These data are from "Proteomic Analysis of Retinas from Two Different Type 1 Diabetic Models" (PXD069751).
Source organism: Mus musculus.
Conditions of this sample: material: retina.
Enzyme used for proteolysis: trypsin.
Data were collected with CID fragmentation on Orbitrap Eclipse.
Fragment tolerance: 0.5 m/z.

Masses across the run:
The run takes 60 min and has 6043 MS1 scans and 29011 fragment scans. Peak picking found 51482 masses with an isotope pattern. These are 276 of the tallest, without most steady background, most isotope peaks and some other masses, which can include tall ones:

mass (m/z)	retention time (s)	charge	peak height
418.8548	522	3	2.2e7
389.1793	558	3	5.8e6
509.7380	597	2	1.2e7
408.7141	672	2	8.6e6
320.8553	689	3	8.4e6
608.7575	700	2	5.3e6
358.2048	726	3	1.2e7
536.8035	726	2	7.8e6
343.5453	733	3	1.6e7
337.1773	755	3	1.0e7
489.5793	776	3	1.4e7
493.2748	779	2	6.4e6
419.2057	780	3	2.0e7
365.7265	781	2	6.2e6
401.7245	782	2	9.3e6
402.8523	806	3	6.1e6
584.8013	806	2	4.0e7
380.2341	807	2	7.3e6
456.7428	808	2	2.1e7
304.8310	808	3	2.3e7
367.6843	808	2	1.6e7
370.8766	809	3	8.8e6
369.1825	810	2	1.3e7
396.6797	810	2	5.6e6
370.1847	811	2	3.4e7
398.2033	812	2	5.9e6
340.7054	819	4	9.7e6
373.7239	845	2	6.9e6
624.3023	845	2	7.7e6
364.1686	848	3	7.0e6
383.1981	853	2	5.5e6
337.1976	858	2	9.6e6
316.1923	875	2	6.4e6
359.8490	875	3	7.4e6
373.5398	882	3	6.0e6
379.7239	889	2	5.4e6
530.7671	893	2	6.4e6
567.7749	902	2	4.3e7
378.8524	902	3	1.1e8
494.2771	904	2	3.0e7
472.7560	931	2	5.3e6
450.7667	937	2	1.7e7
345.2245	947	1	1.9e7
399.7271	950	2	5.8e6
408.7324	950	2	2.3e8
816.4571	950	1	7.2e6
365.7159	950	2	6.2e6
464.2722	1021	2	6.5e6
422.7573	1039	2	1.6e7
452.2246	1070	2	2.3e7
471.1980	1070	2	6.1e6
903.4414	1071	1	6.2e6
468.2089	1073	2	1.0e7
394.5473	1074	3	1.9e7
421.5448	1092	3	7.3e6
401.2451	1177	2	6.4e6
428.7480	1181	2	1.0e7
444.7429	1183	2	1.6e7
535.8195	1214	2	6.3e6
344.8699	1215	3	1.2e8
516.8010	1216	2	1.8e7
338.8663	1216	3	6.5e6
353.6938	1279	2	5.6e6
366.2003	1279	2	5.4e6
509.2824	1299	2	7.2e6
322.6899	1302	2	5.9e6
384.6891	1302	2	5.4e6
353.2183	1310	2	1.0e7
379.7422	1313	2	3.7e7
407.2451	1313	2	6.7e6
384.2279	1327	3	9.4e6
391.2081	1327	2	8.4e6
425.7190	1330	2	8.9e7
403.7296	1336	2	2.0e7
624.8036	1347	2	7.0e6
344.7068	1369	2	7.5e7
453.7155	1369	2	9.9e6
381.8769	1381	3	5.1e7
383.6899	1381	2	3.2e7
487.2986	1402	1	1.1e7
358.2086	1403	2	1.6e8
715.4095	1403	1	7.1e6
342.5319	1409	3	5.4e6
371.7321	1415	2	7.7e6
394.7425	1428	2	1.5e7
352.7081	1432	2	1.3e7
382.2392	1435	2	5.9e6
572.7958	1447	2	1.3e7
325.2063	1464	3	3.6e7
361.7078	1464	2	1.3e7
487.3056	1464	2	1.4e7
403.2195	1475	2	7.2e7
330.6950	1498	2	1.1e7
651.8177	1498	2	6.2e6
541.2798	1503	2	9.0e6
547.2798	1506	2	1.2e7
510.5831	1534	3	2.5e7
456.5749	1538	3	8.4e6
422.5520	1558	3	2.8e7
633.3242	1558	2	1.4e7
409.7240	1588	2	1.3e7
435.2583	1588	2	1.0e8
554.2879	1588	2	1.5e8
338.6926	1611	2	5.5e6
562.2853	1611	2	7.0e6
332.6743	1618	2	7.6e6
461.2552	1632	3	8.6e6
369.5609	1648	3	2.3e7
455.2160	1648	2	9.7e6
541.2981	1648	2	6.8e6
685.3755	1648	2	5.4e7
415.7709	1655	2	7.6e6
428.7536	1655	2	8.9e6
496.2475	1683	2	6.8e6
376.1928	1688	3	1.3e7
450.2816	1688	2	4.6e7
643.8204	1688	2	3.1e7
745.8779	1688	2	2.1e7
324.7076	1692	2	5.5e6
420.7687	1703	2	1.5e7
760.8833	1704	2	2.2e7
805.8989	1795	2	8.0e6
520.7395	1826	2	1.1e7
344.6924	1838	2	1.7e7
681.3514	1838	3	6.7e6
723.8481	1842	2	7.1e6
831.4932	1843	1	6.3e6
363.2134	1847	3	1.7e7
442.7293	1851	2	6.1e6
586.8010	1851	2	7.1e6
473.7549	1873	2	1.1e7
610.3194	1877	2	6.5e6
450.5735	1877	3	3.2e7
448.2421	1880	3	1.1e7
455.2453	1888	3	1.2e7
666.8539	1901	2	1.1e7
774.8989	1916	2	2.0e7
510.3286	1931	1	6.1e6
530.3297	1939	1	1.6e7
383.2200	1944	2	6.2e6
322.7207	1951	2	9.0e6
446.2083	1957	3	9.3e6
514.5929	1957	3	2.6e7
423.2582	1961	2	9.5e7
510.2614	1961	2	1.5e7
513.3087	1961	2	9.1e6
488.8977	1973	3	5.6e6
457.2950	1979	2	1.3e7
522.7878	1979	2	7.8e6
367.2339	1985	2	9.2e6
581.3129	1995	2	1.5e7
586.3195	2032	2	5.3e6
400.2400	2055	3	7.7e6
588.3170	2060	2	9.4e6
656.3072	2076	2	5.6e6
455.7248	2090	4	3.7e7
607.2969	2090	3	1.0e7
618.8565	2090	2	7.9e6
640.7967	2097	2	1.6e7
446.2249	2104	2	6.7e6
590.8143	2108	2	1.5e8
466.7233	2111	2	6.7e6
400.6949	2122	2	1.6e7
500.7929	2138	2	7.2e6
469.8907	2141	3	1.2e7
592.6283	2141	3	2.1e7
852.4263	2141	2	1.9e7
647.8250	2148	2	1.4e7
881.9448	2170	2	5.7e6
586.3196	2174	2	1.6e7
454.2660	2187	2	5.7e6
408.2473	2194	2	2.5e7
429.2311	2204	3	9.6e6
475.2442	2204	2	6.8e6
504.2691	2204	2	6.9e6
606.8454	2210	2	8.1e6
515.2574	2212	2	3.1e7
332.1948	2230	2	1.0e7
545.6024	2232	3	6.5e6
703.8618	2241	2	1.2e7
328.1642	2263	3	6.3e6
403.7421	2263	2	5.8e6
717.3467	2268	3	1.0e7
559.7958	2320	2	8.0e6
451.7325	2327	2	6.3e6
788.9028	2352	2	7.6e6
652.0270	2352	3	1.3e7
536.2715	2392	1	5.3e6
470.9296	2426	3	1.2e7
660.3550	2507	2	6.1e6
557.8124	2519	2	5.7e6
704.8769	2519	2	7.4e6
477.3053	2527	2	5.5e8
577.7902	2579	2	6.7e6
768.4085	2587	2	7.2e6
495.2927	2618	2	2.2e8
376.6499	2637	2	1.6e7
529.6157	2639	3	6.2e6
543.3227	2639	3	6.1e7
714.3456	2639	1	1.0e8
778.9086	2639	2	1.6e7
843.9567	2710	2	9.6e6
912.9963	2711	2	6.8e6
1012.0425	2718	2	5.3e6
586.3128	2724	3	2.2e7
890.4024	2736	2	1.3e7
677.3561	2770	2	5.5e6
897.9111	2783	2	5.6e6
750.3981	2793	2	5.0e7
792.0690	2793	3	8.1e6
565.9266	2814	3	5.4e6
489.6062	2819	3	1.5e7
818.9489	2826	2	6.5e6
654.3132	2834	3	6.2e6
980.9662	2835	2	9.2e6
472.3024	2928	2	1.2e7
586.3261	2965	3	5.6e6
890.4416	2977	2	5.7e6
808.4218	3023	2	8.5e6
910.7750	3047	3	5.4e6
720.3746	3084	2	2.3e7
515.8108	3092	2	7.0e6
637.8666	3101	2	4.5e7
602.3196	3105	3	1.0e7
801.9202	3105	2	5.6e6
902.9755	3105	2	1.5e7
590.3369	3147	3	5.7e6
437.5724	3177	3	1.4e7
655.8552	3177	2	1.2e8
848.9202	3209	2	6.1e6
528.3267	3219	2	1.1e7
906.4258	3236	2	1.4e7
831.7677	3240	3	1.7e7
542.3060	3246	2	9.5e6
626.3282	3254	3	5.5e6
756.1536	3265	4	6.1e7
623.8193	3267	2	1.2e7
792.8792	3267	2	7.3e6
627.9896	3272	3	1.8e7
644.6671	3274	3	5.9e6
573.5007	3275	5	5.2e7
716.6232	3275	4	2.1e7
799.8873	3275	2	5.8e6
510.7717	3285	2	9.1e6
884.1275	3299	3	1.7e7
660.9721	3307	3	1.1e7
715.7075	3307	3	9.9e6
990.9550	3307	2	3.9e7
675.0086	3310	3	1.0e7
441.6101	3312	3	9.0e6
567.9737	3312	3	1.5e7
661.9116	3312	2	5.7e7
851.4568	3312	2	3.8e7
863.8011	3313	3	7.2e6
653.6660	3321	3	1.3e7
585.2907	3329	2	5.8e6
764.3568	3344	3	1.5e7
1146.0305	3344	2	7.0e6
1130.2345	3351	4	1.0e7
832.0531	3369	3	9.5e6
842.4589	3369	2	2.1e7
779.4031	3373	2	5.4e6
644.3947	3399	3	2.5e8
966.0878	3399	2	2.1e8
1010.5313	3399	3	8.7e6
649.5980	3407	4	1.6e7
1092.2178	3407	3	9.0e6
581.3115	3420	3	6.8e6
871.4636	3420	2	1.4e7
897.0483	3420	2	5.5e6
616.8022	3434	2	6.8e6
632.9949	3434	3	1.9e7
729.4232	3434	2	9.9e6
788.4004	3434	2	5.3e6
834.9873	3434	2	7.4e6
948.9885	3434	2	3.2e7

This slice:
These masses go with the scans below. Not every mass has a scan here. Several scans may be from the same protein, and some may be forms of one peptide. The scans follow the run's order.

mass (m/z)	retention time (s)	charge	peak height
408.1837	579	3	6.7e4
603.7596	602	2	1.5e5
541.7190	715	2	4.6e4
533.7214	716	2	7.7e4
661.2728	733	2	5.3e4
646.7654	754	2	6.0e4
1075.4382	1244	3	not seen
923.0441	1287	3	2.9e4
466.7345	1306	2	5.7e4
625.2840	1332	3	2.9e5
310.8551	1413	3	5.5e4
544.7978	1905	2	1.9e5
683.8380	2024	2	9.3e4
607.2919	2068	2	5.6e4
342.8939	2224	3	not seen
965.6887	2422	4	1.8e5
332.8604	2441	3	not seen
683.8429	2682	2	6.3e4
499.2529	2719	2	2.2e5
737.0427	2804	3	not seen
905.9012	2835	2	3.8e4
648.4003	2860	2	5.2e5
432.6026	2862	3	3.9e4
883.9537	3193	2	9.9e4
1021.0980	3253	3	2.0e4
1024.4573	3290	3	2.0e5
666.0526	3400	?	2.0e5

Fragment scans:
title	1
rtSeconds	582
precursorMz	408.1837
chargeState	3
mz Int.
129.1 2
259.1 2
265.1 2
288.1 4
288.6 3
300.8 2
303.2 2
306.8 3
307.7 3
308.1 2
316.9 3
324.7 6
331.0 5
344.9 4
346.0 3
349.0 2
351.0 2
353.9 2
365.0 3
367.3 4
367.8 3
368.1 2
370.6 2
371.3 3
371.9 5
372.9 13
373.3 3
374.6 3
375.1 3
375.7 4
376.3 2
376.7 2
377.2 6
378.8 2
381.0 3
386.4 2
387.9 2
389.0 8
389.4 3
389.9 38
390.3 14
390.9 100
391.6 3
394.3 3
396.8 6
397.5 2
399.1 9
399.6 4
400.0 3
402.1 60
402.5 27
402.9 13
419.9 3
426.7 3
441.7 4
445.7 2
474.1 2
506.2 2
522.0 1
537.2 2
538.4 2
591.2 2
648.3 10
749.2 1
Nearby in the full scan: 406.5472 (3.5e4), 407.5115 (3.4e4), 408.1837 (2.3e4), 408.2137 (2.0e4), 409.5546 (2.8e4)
Assignments: y5+ at 591.2; y6+ at 648.3; y6++ at 324.7; b8++ at 445.7; precursor-H2O+++ at 402.1
Interpretation: RGEMTGEEGEK
How sure: highly likely, 95%

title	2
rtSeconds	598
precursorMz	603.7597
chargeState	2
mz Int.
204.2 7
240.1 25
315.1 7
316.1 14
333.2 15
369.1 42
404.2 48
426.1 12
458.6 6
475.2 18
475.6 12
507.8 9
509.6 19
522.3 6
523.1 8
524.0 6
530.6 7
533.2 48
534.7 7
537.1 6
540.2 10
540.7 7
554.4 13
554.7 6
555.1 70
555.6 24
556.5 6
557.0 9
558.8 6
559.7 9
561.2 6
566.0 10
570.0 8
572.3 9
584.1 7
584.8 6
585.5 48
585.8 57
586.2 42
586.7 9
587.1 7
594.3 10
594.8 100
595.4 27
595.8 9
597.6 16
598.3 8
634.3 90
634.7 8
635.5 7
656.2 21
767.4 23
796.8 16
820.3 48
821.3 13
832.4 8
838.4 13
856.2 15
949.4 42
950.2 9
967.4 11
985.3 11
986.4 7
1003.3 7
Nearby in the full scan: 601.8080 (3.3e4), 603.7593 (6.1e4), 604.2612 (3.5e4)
Assignments: y2+ at 204.2; y3+ at 333.2; y4+ at 404.2; y5+ at 533.2; y6+ at 634.3; y8+ at 820.3; y9+ at 949.4; y9++ at 475.2; b9+ at 1003.3; y3-H2O+ at 315.1; y3-NH3+ at 316.1; b2-H2O+ at 240.1; b3-H2O+ at 369.1; b4-H2O+ at 426.1; b5-H2O+ at 555.1; b6-H2O+ at 656.2; b8-H2O+ at 856.2; b9-H2O+ at 985.3; precursor-H2O++ at 594.8; y8+ M+1 at 821.3
Interpretation: EQEGETEAEGK
How sure: almost certain, 99%

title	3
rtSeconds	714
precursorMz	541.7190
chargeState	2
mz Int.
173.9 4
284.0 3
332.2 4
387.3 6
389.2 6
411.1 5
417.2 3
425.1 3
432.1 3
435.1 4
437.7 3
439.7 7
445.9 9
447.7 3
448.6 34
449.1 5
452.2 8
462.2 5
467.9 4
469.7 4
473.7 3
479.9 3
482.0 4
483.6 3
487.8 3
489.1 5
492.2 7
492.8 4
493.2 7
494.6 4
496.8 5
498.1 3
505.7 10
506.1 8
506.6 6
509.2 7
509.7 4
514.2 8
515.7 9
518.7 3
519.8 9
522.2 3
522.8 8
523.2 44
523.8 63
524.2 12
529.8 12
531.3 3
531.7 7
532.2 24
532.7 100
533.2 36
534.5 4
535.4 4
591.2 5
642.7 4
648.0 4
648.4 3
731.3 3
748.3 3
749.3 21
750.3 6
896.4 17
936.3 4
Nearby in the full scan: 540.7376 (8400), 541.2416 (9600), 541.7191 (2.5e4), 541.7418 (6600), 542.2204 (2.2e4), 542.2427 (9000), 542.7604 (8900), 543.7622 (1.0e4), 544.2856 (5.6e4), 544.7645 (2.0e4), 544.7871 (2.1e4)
Assignments: y4+ at 462.2; y5+ at 591.2; y6+ at 648.4; y7+ at 749.3; y8+ at 896.4; y8++ at 448.6; b4+ at 435.1; b5+ at 492.2; b9+ at 936.3; y7-H2O+ at 731.3; b4-H2O+ at 417.2; precursor-H2O++ at 532.7
Interpretation: GEM[Oxidation]TGEEGEK
How sure: almost certain, 99%

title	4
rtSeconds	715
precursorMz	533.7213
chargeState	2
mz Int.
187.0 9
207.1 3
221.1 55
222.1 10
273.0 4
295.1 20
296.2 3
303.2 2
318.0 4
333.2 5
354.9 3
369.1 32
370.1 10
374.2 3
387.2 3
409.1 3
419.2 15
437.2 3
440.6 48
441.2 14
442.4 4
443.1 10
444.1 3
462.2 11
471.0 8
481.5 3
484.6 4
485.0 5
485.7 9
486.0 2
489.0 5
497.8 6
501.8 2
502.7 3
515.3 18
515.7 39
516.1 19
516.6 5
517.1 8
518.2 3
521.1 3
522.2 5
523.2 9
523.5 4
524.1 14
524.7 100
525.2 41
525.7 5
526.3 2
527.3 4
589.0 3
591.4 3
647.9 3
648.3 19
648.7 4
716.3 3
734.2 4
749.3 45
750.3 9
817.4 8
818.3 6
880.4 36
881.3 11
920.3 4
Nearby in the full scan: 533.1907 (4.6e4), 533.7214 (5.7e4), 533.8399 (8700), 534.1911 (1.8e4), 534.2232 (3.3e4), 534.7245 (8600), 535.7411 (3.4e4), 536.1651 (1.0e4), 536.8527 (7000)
Relative to scan 3, this peptide measures about 16.00 Da lighter. Shared peaks include scan 3's y4+, y5+, y6+ and y7+. Shifted by that mass, divided by the ion's charge: that scan's b4+ to 419.2, b9+ to 920.3, y8+ to 880.4, y8++ to 440.6.
Assignments: y3+ at 333.2; y4+ at 462.2; y5+ at 591.4; y6+ at 648.3; y7+ at 749.3; y8+ at 880.4; y8++ at 440.6; b2+ at 187.0; b3+ at 318.0; b4+ at 419.2; b7+ at 734.2; b9+ at 920.3; b7-H2O+ at 716.3; precursor-H2O++ at 524.7; y7+ M+1 at 750.3; y8+ M+1 at 881.3
Interpretation: GEMTGEEGEK
How sure: almost certain, 99%

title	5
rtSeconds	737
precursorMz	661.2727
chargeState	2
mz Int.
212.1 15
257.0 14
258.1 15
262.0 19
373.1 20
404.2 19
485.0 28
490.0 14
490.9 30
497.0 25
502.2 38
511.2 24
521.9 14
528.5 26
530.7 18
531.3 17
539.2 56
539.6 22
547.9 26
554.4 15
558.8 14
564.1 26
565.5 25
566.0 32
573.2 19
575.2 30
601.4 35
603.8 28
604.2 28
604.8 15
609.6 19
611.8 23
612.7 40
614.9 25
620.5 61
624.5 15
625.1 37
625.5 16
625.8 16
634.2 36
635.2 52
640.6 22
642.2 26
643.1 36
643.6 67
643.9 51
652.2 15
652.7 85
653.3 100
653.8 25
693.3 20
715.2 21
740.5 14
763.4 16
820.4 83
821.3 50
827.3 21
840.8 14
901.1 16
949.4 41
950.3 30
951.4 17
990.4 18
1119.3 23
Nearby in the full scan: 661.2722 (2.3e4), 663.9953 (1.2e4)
Compared with scan 2, the neutral mass is about 115.03 Da heavier. Shared peaks include that scan's y4+, y6+, y8+ and y9+.
Assignments: y4+ at 404.2; y6+ at 634.2; y7+ at 763.4; y8+ at 820.4; y9+ at 949.4; y10++ at 539.2; y11++ at 603.8; b3+ at 373.1; b4+ at 502.2; a5+ at 531.3; precursor-H2O++ at 652.2; y8+ M+1 at 821.3; y9+ M+1 at 950.3
Interpretation: DEQEGETEAEGK
How sure: almost certain, 99%

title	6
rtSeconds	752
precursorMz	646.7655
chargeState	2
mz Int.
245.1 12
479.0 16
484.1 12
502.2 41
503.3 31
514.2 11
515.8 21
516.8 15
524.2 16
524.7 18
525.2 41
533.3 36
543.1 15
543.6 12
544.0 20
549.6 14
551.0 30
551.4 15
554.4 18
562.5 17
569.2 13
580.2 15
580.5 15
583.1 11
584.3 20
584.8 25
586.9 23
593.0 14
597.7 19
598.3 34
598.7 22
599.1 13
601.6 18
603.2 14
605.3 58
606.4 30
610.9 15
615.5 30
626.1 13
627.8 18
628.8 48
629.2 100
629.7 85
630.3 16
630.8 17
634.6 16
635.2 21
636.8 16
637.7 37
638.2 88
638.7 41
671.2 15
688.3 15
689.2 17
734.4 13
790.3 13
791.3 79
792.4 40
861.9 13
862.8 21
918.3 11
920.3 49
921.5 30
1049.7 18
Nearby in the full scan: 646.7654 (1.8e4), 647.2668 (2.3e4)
Assignments: y5+ at 605.3; y6+ at 734.4; y7+ at 791.3; y8+ at 920.3; y9++ at 525.2; b2+ at 245.1; b4+ at 502.2; b6+ at 688.3; b8+ at 918.3; b4-H2O+ at 484.1; b6-NH3+ at 671.2; precursor-H2O++ at 637.7; precursor-NH3++ at 638.7; y5+ M+1 at 606.4; y7+ M+1 at 792.4; y8+ M+1 at 921.5
Interpretation: DEQEGETEAER
How sure: almost certain, 99%

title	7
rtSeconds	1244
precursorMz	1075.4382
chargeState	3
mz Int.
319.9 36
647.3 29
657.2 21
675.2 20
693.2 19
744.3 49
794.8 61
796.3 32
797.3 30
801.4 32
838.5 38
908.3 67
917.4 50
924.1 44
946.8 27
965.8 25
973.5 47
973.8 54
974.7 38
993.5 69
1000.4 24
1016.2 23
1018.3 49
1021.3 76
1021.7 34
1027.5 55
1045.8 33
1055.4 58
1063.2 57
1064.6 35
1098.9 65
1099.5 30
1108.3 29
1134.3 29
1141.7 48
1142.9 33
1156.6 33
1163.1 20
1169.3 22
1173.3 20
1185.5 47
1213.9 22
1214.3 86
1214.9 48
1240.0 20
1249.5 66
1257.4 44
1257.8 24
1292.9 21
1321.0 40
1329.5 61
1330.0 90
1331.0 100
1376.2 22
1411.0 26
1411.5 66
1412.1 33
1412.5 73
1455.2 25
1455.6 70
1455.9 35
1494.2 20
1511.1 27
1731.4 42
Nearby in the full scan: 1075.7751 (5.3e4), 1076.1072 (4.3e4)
Assignments: y13+ at 1173.3; y17++ at 794.8; y21++ at 973.8; y23++ at 1098.9; y26++ at 1214.3; y27++ at 1257.8; y29++ at 1330.0; y30++ at 1411.5; y31++ at 1455.6; y33+++ at 1027.5; b25++ at 1134.3; b33++ at 1511.1; b8-NH3+ at 693.2; a12+ at 1000.4; y22++ or b23++ at 1055.4; y28-H2O++ or y28-NH3++ at 1292.9
Interpretation: SGGNSYGSSGSSSYNTGSHGGYGTGSGGSSSYQ[Deamidated]GK
How sure: more likely than not, 65%
Other possibilities: SGGNSYGSSGSSSYN[Deamidated]TGSHGGYGTGSGGSSSYQGK - less likely, 5%

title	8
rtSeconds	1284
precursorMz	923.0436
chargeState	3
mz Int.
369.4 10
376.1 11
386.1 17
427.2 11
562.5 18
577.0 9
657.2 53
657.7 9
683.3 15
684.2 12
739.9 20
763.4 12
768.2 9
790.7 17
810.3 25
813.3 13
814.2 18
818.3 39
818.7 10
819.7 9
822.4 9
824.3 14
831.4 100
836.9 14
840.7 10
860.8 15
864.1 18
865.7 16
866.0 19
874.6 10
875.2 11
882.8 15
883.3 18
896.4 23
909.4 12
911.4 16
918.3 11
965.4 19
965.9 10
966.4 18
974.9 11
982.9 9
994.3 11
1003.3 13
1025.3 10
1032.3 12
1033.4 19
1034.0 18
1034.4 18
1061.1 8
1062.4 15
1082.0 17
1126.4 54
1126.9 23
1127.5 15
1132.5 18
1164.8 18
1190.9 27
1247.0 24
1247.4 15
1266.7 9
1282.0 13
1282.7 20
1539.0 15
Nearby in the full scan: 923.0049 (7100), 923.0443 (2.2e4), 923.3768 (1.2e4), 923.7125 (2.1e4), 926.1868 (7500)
Assignments: y7+ at 763.4; y15++ at 818.3; y16++ at 883.3; y17++ at 918.3; y18++ at 982.9; y19++ at 1033.4; y21++ at 1126.4; y22++ at 1190.9; b9+ at 1003.3; b10+ at 1132.5; b23++ at 1282.7; y4-H2O+ at 386.1; b17-H2O++ at 965.4; y23-H2O+++ or y23-NH3+++ at 831.4
Interpretation: EEQEGETEAEGKEDEQEGETEAEGK
How sure: highly likely, 90%

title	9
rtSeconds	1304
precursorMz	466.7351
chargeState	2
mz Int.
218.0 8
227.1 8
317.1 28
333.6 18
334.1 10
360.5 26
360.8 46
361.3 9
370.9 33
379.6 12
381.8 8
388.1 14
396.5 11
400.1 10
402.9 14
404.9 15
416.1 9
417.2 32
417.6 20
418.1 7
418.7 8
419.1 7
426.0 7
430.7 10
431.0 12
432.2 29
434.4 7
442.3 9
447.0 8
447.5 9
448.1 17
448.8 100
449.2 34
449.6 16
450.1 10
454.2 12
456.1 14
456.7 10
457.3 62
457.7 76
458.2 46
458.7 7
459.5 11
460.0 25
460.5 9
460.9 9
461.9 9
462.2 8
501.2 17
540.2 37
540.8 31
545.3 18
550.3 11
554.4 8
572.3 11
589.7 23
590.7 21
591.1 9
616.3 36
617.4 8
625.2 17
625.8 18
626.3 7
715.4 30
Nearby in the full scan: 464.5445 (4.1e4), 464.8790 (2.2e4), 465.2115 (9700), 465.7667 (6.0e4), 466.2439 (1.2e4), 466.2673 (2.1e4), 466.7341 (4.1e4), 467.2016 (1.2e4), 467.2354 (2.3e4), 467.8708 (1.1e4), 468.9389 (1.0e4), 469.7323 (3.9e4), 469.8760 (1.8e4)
Assignments: y4+ at 432.2; y5+ at 545.3; y6+ at 616.3; y7+ at 715.4; b2+ at 218.0; b3+ at 317.1; b4+ at 388.1; b5+ at 501.2; b6+ at 572.3; b7-H2O+ at 625.2; precursor-H2O++ at 457.7; y6+ M+1 at 617.4
Interpretation: NCVAIAADR
How sure: almost certain, 98%

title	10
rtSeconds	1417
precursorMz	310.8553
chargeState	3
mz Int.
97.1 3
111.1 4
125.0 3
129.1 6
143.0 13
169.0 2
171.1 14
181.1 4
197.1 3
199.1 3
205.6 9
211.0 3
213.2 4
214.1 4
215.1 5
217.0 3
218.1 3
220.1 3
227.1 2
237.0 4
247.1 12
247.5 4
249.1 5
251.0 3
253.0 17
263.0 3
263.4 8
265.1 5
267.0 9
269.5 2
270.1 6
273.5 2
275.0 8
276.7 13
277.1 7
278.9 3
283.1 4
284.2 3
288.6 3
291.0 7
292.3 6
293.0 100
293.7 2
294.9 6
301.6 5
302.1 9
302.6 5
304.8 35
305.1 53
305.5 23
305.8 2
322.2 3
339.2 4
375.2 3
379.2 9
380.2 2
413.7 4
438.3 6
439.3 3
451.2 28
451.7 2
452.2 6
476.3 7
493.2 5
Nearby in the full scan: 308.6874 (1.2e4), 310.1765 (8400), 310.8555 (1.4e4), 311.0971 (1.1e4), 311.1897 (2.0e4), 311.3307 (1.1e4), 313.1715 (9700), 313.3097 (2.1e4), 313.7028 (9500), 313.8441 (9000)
Assignments: y3+ at 379.2; y4+ at 493.2; y4++ at 247.1; b3+ at 339.2; b4+ at 438.3; b5++ at 276.7; y3+ M+1 at 380.2
Interpretation: KLPVNGFR
How sure: highly likely, 95%

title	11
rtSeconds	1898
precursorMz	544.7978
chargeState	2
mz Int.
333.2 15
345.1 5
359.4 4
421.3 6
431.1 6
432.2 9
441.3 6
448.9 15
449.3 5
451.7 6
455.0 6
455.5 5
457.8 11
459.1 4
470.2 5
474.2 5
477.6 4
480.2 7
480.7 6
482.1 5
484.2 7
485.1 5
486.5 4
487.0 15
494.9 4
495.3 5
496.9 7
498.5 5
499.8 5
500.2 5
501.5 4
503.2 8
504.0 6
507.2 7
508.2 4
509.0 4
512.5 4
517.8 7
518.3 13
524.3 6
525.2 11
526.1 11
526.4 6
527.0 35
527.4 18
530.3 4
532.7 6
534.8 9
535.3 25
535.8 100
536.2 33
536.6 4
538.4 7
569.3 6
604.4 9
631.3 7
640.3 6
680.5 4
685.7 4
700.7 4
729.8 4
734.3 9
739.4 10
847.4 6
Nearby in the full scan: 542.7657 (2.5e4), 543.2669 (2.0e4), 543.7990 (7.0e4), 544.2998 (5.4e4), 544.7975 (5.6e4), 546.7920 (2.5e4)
Assignments: y3+ at 333.2; y4+ at 432.2; y5+ at 503.2; y7+ at 631.3; y8+ at 734.3; y9+ at 847.4; b7-NH3+ at 640.3; b8-NH3+ at 739.4; precursor-H2O++ at 535.8
Interpretation: QLLCGAAVGTR
How sure: almost certain, 99%

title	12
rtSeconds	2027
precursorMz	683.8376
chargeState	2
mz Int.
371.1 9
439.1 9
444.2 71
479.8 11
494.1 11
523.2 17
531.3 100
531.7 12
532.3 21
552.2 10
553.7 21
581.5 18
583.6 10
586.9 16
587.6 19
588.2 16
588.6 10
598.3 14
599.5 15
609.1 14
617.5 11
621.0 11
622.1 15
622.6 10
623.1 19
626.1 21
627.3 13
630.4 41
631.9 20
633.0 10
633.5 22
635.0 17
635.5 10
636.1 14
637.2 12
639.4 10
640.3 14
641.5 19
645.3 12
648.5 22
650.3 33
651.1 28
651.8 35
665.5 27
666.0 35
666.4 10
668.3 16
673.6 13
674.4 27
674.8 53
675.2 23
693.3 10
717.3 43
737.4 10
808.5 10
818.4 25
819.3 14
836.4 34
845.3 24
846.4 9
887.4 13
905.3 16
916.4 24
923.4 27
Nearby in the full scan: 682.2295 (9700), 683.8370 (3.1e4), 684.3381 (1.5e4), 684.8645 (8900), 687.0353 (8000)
Assignments: y4+ at 444.2; y5+ at 531.3; y6+ at 630.4; y7+ at 717.3; y8+ at 845.3; y9+ at 916.4; b6+ at 650.3; b7+ at 737.4; b8+ at 836.4; b9+ at 923.4; b8-H2O+ at 818.4; precursor-H2O++ at 674.8; y8+ M+1 at 846.4
Interpretation: LSCFAQSVSPAEK
How sure: almost certain, 99%

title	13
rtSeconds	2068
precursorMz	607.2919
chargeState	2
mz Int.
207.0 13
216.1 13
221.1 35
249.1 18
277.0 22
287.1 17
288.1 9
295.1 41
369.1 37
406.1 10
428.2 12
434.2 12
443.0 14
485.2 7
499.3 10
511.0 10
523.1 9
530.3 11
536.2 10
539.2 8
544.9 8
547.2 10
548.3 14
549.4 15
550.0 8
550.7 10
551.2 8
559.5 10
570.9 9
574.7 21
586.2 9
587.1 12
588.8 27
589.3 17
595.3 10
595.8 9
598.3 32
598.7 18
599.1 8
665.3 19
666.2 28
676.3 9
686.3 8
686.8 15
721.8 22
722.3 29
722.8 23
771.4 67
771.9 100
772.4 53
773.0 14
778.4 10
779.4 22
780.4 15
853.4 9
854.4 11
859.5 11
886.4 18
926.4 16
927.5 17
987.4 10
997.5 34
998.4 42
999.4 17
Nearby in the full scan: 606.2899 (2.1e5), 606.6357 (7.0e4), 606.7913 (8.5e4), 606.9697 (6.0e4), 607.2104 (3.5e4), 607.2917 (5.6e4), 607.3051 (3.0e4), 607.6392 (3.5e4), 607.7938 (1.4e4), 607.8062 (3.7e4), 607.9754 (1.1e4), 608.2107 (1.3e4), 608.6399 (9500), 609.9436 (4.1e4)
Assignments: y5+ at 666.2; y7+ at 926.4; b5+ at 548.3; b5-H2O+ at 530.3; precursor-H2O++ at 598.3
Interpretation: ISSLFTC[Carbamidomethyl]EEK
How sure: about even, 55%

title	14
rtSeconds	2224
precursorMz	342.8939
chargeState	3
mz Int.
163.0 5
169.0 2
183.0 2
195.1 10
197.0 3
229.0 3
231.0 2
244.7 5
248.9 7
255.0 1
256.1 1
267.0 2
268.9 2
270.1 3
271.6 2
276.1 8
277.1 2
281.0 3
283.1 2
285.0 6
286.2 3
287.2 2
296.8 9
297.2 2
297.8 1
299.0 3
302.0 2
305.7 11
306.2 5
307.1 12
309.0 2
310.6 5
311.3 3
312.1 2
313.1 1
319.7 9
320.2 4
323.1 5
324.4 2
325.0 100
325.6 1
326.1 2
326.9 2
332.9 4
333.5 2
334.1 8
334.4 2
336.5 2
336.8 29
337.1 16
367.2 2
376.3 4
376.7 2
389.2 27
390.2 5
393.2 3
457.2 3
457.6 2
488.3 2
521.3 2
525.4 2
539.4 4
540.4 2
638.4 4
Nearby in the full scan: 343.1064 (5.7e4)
Assignments: y2+ at 276.1; y3+ at 389.2; y3++ at 195.1; y6++ at 336.8; b5+ at 539.4; b6+ at 638.4; b6++ at 319.7; y3+ M+1 at 390.2
Interpretation: LKLPSVLTR
How sure: almost certain, 99%

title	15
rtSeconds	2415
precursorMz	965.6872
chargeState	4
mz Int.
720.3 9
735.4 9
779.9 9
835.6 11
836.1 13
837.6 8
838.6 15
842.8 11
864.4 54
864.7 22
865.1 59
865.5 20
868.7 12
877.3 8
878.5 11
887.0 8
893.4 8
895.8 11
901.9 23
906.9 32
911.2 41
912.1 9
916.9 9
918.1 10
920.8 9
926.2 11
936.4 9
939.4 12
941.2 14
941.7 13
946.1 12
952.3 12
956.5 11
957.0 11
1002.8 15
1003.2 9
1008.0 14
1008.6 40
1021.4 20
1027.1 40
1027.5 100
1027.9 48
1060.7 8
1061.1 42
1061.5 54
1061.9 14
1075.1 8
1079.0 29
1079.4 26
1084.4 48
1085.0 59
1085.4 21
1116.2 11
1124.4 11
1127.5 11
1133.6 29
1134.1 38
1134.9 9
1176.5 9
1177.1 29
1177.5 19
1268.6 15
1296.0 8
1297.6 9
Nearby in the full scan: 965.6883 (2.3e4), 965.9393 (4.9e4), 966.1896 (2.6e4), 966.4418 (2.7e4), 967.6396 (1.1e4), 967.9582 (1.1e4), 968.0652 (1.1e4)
Assignments: -
Interpretation: no reliable match

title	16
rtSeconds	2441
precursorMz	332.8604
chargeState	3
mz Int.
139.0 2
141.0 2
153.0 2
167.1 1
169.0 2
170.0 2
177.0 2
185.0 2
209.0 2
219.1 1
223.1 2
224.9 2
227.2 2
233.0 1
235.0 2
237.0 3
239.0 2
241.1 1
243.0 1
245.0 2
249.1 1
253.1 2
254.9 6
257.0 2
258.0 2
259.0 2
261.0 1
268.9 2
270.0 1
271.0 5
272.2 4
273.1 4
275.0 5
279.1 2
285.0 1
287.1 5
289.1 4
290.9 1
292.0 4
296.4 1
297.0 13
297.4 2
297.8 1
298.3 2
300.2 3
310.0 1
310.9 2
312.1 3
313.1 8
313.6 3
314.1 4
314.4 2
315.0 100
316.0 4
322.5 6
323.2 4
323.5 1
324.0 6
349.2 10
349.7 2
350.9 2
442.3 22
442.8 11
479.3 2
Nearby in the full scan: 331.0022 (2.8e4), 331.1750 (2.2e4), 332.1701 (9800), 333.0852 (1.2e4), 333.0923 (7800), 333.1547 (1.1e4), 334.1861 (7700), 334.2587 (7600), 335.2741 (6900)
Assignments: y6++ at 349.2; y7++ at 442.3; b2+ at 300.2
Interpretation: IWAFFGKK
How sure: almost certain, 98%

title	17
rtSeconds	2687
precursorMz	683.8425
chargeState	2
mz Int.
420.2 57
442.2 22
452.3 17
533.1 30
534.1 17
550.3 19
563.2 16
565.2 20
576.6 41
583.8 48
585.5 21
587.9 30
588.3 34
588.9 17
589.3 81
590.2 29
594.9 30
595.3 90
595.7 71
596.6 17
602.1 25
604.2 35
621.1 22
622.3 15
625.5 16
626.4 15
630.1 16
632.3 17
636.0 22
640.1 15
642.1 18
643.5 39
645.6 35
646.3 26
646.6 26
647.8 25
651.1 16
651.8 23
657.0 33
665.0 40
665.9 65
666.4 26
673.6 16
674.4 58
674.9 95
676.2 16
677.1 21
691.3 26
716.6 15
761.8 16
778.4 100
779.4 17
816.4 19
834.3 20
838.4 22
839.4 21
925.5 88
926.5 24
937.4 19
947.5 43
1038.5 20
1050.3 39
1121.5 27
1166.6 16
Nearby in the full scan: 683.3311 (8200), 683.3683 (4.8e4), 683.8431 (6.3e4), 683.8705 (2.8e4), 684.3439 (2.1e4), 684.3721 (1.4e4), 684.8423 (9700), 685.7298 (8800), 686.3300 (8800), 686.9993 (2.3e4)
Assignments: y4+ at 420.2; y5+ at 533.1; y6+ at 604.2; y7+ at 691.3; y8+ at 778.4; y9+ at 925.5; y10+ at 1038.5; y11+ at 1166.6; y11++ at 583.8; b4+ at 442.2; b5+ at 589.3; b6+ at 676.2; b8+ at 834.3; b9+ at 947.5; b10+ at 1050.3; b11+ at 1121.5; b8-H2O+ at 816.4; precursor-H2O++ at 674.9; b5+ M+1 at 590.2; y8+ M+1 at 779.4; y9+ M+1 at 926.5
Interpretation: AEQLFSSALCAAR
How sure: almost certain, 99%

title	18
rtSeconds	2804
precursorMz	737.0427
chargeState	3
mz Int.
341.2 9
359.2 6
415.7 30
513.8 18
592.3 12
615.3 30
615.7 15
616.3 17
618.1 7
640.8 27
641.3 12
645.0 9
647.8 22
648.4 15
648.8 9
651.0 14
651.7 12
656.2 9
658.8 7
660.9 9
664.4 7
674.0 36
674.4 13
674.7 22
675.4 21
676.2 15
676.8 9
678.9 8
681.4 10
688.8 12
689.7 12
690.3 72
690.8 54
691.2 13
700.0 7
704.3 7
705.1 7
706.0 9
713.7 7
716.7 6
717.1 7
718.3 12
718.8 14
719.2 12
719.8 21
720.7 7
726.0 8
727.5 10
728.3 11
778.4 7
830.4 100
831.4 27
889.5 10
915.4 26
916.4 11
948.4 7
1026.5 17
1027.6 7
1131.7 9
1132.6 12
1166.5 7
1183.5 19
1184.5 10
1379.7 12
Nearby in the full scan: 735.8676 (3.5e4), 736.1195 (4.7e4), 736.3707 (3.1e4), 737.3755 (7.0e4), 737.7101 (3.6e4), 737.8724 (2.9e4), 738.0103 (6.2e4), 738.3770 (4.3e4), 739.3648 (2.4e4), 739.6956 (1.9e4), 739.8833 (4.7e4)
Assignments: y8+ at 830.4; y8++ at 415.7; y10+ at 1026.5; y10++ at 513.8; y13++ at 647.8; b9+ at 915.4; b12+ at 1183.5; b12++ at 592.3; b13++ at 640.8; b14+ at 1379.7; b14++ at 690.3; b12-NH3+ at 1166.5; b14-H2O++ at 681.4; y8+ M+1 at 831.4; b9+ M+1 at 916.4; y10+ M+1 at 1027.6; b12+ M+1 at 1184.5
Interpretation: VPPFNSSGEPGNPVPLVAESSK
How sure: about even, 60%

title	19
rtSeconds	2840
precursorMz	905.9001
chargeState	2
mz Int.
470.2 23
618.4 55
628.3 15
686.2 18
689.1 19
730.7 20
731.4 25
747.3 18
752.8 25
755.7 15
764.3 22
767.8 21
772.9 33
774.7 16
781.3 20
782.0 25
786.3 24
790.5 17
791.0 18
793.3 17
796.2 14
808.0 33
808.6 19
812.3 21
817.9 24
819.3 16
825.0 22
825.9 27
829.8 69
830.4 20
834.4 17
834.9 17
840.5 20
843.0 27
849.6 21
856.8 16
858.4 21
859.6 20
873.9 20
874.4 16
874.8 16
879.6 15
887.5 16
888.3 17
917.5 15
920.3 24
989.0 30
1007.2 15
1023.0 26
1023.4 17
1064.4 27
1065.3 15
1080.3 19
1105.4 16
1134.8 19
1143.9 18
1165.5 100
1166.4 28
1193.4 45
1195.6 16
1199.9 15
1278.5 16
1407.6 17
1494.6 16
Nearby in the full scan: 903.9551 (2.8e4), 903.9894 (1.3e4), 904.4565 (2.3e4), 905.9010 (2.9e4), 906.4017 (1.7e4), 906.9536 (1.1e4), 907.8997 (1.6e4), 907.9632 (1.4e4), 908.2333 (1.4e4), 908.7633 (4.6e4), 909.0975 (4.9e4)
Assignments: y5+ at 618.4; y6+ at 731.4; y7+ at 834.4; y9+ at 1064.4; y10+ at 1165.5; y11+ at 1278.5; y12+ at 1407.6; y13+ at 1494.6; b7+ at 747.3; b10+ at 1080.3; b11+ at 1193.4; b6-H2O+ at 628.3; y9+ M+1 at 1065.3; y10+ M+1 at 1166.4
Interpretation: GQMSEITDDCLSLQDR
How sure: almost certain, 99%

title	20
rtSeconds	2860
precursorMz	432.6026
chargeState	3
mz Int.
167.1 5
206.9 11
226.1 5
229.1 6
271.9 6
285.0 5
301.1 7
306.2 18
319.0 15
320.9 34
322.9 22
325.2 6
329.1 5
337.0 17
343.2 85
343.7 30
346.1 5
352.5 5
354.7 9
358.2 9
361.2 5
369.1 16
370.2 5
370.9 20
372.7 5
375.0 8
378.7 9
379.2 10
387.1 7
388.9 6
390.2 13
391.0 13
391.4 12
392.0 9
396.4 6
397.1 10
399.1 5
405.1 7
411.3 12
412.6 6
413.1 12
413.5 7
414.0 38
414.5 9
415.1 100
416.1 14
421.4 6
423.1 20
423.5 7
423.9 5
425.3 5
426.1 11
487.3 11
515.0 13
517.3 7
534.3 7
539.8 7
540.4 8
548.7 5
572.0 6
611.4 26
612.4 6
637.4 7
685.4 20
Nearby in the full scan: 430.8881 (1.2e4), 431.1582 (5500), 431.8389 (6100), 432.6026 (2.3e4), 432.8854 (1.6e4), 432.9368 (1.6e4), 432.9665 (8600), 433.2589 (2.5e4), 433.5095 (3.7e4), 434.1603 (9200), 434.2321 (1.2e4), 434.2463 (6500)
Assignments: y3+ at 361.2; y5+ at 517.3; y7+ at 685.4; y7++ at 343.2; y8++ at 379.2; y11++ at 534.3; b2+ at 229.1; b5+ at 540.4; b6+ at 611.4; b6++ at 306.2; b7++ at 354.7; b8++ at 390.2; b6+ M+1 at 612.4
Interpretation: VELVVAPAGVTLK
How sure: highly likely, 90%

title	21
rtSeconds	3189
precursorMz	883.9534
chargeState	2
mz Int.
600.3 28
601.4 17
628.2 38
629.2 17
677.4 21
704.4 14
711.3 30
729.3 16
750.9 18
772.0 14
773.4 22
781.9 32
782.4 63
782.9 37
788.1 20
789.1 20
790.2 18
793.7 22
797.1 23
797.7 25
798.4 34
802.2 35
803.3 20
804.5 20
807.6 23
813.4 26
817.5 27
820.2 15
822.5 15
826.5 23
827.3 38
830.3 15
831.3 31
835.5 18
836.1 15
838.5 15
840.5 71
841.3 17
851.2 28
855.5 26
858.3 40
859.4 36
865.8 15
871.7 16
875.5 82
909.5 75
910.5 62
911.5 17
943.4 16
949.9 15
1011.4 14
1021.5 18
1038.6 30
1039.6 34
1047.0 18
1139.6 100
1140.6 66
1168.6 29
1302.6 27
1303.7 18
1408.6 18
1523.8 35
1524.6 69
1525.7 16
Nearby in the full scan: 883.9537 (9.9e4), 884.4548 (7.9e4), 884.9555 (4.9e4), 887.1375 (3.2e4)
Assignments: y6+ at 600.3; y9+ at 909.5; y10+ at 1038.6; y11+ at 1139.6; y12+ at 1302.6; y14++ at 781.9; b5+ at 628.2; b6+ at 729.3; b7+ at 858.3; b13+ at 1408.6; b14+ at 1523.8; y10-NH3+ at 1021.5; b6-H2O+ at 711.3; a7+ at 830.3; b5+ M+1 at 629.2; y11+ M+1 at 1140.6; y12+ M+1 at 1303.7
Interpretation: FGPYYTEPVIAGLDPK
How sure: almost certain, 99%

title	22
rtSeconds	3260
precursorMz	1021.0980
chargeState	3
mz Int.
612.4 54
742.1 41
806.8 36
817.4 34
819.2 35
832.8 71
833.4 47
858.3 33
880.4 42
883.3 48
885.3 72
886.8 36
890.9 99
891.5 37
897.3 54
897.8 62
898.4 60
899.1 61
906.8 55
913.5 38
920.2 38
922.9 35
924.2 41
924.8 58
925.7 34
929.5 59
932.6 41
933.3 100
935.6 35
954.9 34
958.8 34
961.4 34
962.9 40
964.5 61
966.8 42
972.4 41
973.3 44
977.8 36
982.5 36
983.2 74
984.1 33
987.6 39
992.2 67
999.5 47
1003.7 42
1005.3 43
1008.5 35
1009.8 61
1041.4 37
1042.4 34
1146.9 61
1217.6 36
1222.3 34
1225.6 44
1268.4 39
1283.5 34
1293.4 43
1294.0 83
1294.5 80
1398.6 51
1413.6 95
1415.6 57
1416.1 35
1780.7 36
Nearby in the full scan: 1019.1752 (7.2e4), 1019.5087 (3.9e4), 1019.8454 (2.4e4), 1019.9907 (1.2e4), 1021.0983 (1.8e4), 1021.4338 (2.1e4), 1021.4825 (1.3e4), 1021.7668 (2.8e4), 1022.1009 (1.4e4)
Assignments: y9+ at 1041.4; y15++ at 832.8; y16++ at 897.8; b11+ at 1268.4; b17++ at 954.9
Interpretation: TSESSEEFLEEEPEQGVIDFEDESGDK
How sure: about even, 60%

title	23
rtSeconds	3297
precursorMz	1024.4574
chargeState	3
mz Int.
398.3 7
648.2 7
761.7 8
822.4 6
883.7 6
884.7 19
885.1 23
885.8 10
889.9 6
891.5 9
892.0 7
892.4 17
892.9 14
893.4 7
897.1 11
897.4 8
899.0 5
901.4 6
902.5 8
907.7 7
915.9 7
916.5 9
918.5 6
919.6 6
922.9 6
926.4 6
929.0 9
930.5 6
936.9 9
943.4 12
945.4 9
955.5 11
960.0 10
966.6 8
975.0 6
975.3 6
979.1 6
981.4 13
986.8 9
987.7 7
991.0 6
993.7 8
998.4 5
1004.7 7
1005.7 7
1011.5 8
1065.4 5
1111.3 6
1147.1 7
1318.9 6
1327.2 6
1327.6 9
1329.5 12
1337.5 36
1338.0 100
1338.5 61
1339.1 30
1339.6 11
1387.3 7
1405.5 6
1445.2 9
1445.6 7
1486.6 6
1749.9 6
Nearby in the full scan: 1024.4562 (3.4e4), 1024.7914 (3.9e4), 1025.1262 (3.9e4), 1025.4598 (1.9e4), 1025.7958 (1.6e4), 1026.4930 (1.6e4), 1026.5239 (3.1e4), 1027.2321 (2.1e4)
Assignments: y9+ at 1111.3; y15++ at 930.5; y22++ at 1338.0; y22+++ at 892.4; y23++ at 1387.3; b4+ at 398.3; b8-NH3+ at 822.4; b10-H2O+ at 1065.4; y25+++ or y16-NH3++ at 986.8
Interpretation: IANVPNTEEDEHFCDFVDNLTEYQTK
How sure: about even, 60%

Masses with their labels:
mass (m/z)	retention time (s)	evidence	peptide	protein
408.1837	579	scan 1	RGEMTGEEGEK	Slc24a1
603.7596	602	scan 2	EQEGETEAEGK	Slc24a1
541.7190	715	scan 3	GEM[Oxidation]TGEEGEK	Slc24a1
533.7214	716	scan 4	GEMTGEEGEK	Slc24a1
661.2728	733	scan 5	DEQEGETEAEGK	Slc24a1
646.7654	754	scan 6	DEQEGETEAER	Slc24a1
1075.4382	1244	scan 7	SGGNSYGSSGSSSYNTGSHGGYGTGSGGSSSYQ[Deamidated]GK (uncertain)	Ilf3, if the peptide is right
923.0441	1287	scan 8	EEQEGETEAEGKEDEQEGETEAEGK	Slc24a1
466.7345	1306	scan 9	NCVAIAADR	Psmb3
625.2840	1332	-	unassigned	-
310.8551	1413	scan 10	KLPVNGFR	Top2b
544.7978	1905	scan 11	QLLCGAAVGTR	Impdh1
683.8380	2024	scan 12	LSCFAQSVSPAEK	Fscn1
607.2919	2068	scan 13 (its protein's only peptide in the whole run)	ISSLFTC[Carbamidomethyl]EEK (uncertain)	Cfap74, if the peptide is right (rests on one peptide)
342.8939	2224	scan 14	LKLPSVLTR	Slc24a1
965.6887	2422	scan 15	unassigned	-
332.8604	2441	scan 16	IWAFFGKK	Rcvrn
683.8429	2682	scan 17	AEQLFSSALCAAR	Pdxp
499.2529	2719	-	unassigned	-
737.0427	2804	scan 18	VPPFNSSGEPGNPVPLVAESSK (uncertain)	Fam169a, if the peptide is right
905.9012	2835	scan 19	GQMSEITDDCLSLQDR	Crygb
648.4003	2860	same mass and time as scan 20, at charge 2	VELVVAPAGVTLK	Impdh1
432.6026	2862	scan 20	VELVVAPAGVTLK	Impdh1
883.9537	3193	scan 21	FGPYYTEPVIAGLDPK	Psmb3
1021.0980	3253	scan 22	TSESSEEFLEEEPEQGVIDFEDESGDK (uncertain)	Fam169a, if the peptide is right
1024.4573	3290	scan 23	IANVPNTEEDEHFCDFVDNLTEYQTK (uncertain)	Pde6a, if the peptide is right
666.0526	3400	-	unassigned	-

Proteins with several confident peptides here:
- Scans 1, 2, 3, 4, 5, 6, 8 and 14: 7 peptides of Sodium/potassium/calcium exchanger 1 (Slc24a1, Q91WD8). These scans cover residues 614-622, 719-729, 738-748, 763-773, 775-786 and 800-824 of its 1130 residues.
- Scans 9 and 21: 2 peptides of Proteasome subunit beta type-3 (Psmb3, Q9R1P1). These scans cover residues 18-26 and 100-115 of its 205 residues.
- Scans 11 and 20: 2 peptides of Inosine-5'-monophosphate dehydrogenase 1 (Impdh1, P50096). These scans cover residues 183-195 and 243-253 of its 514 residues.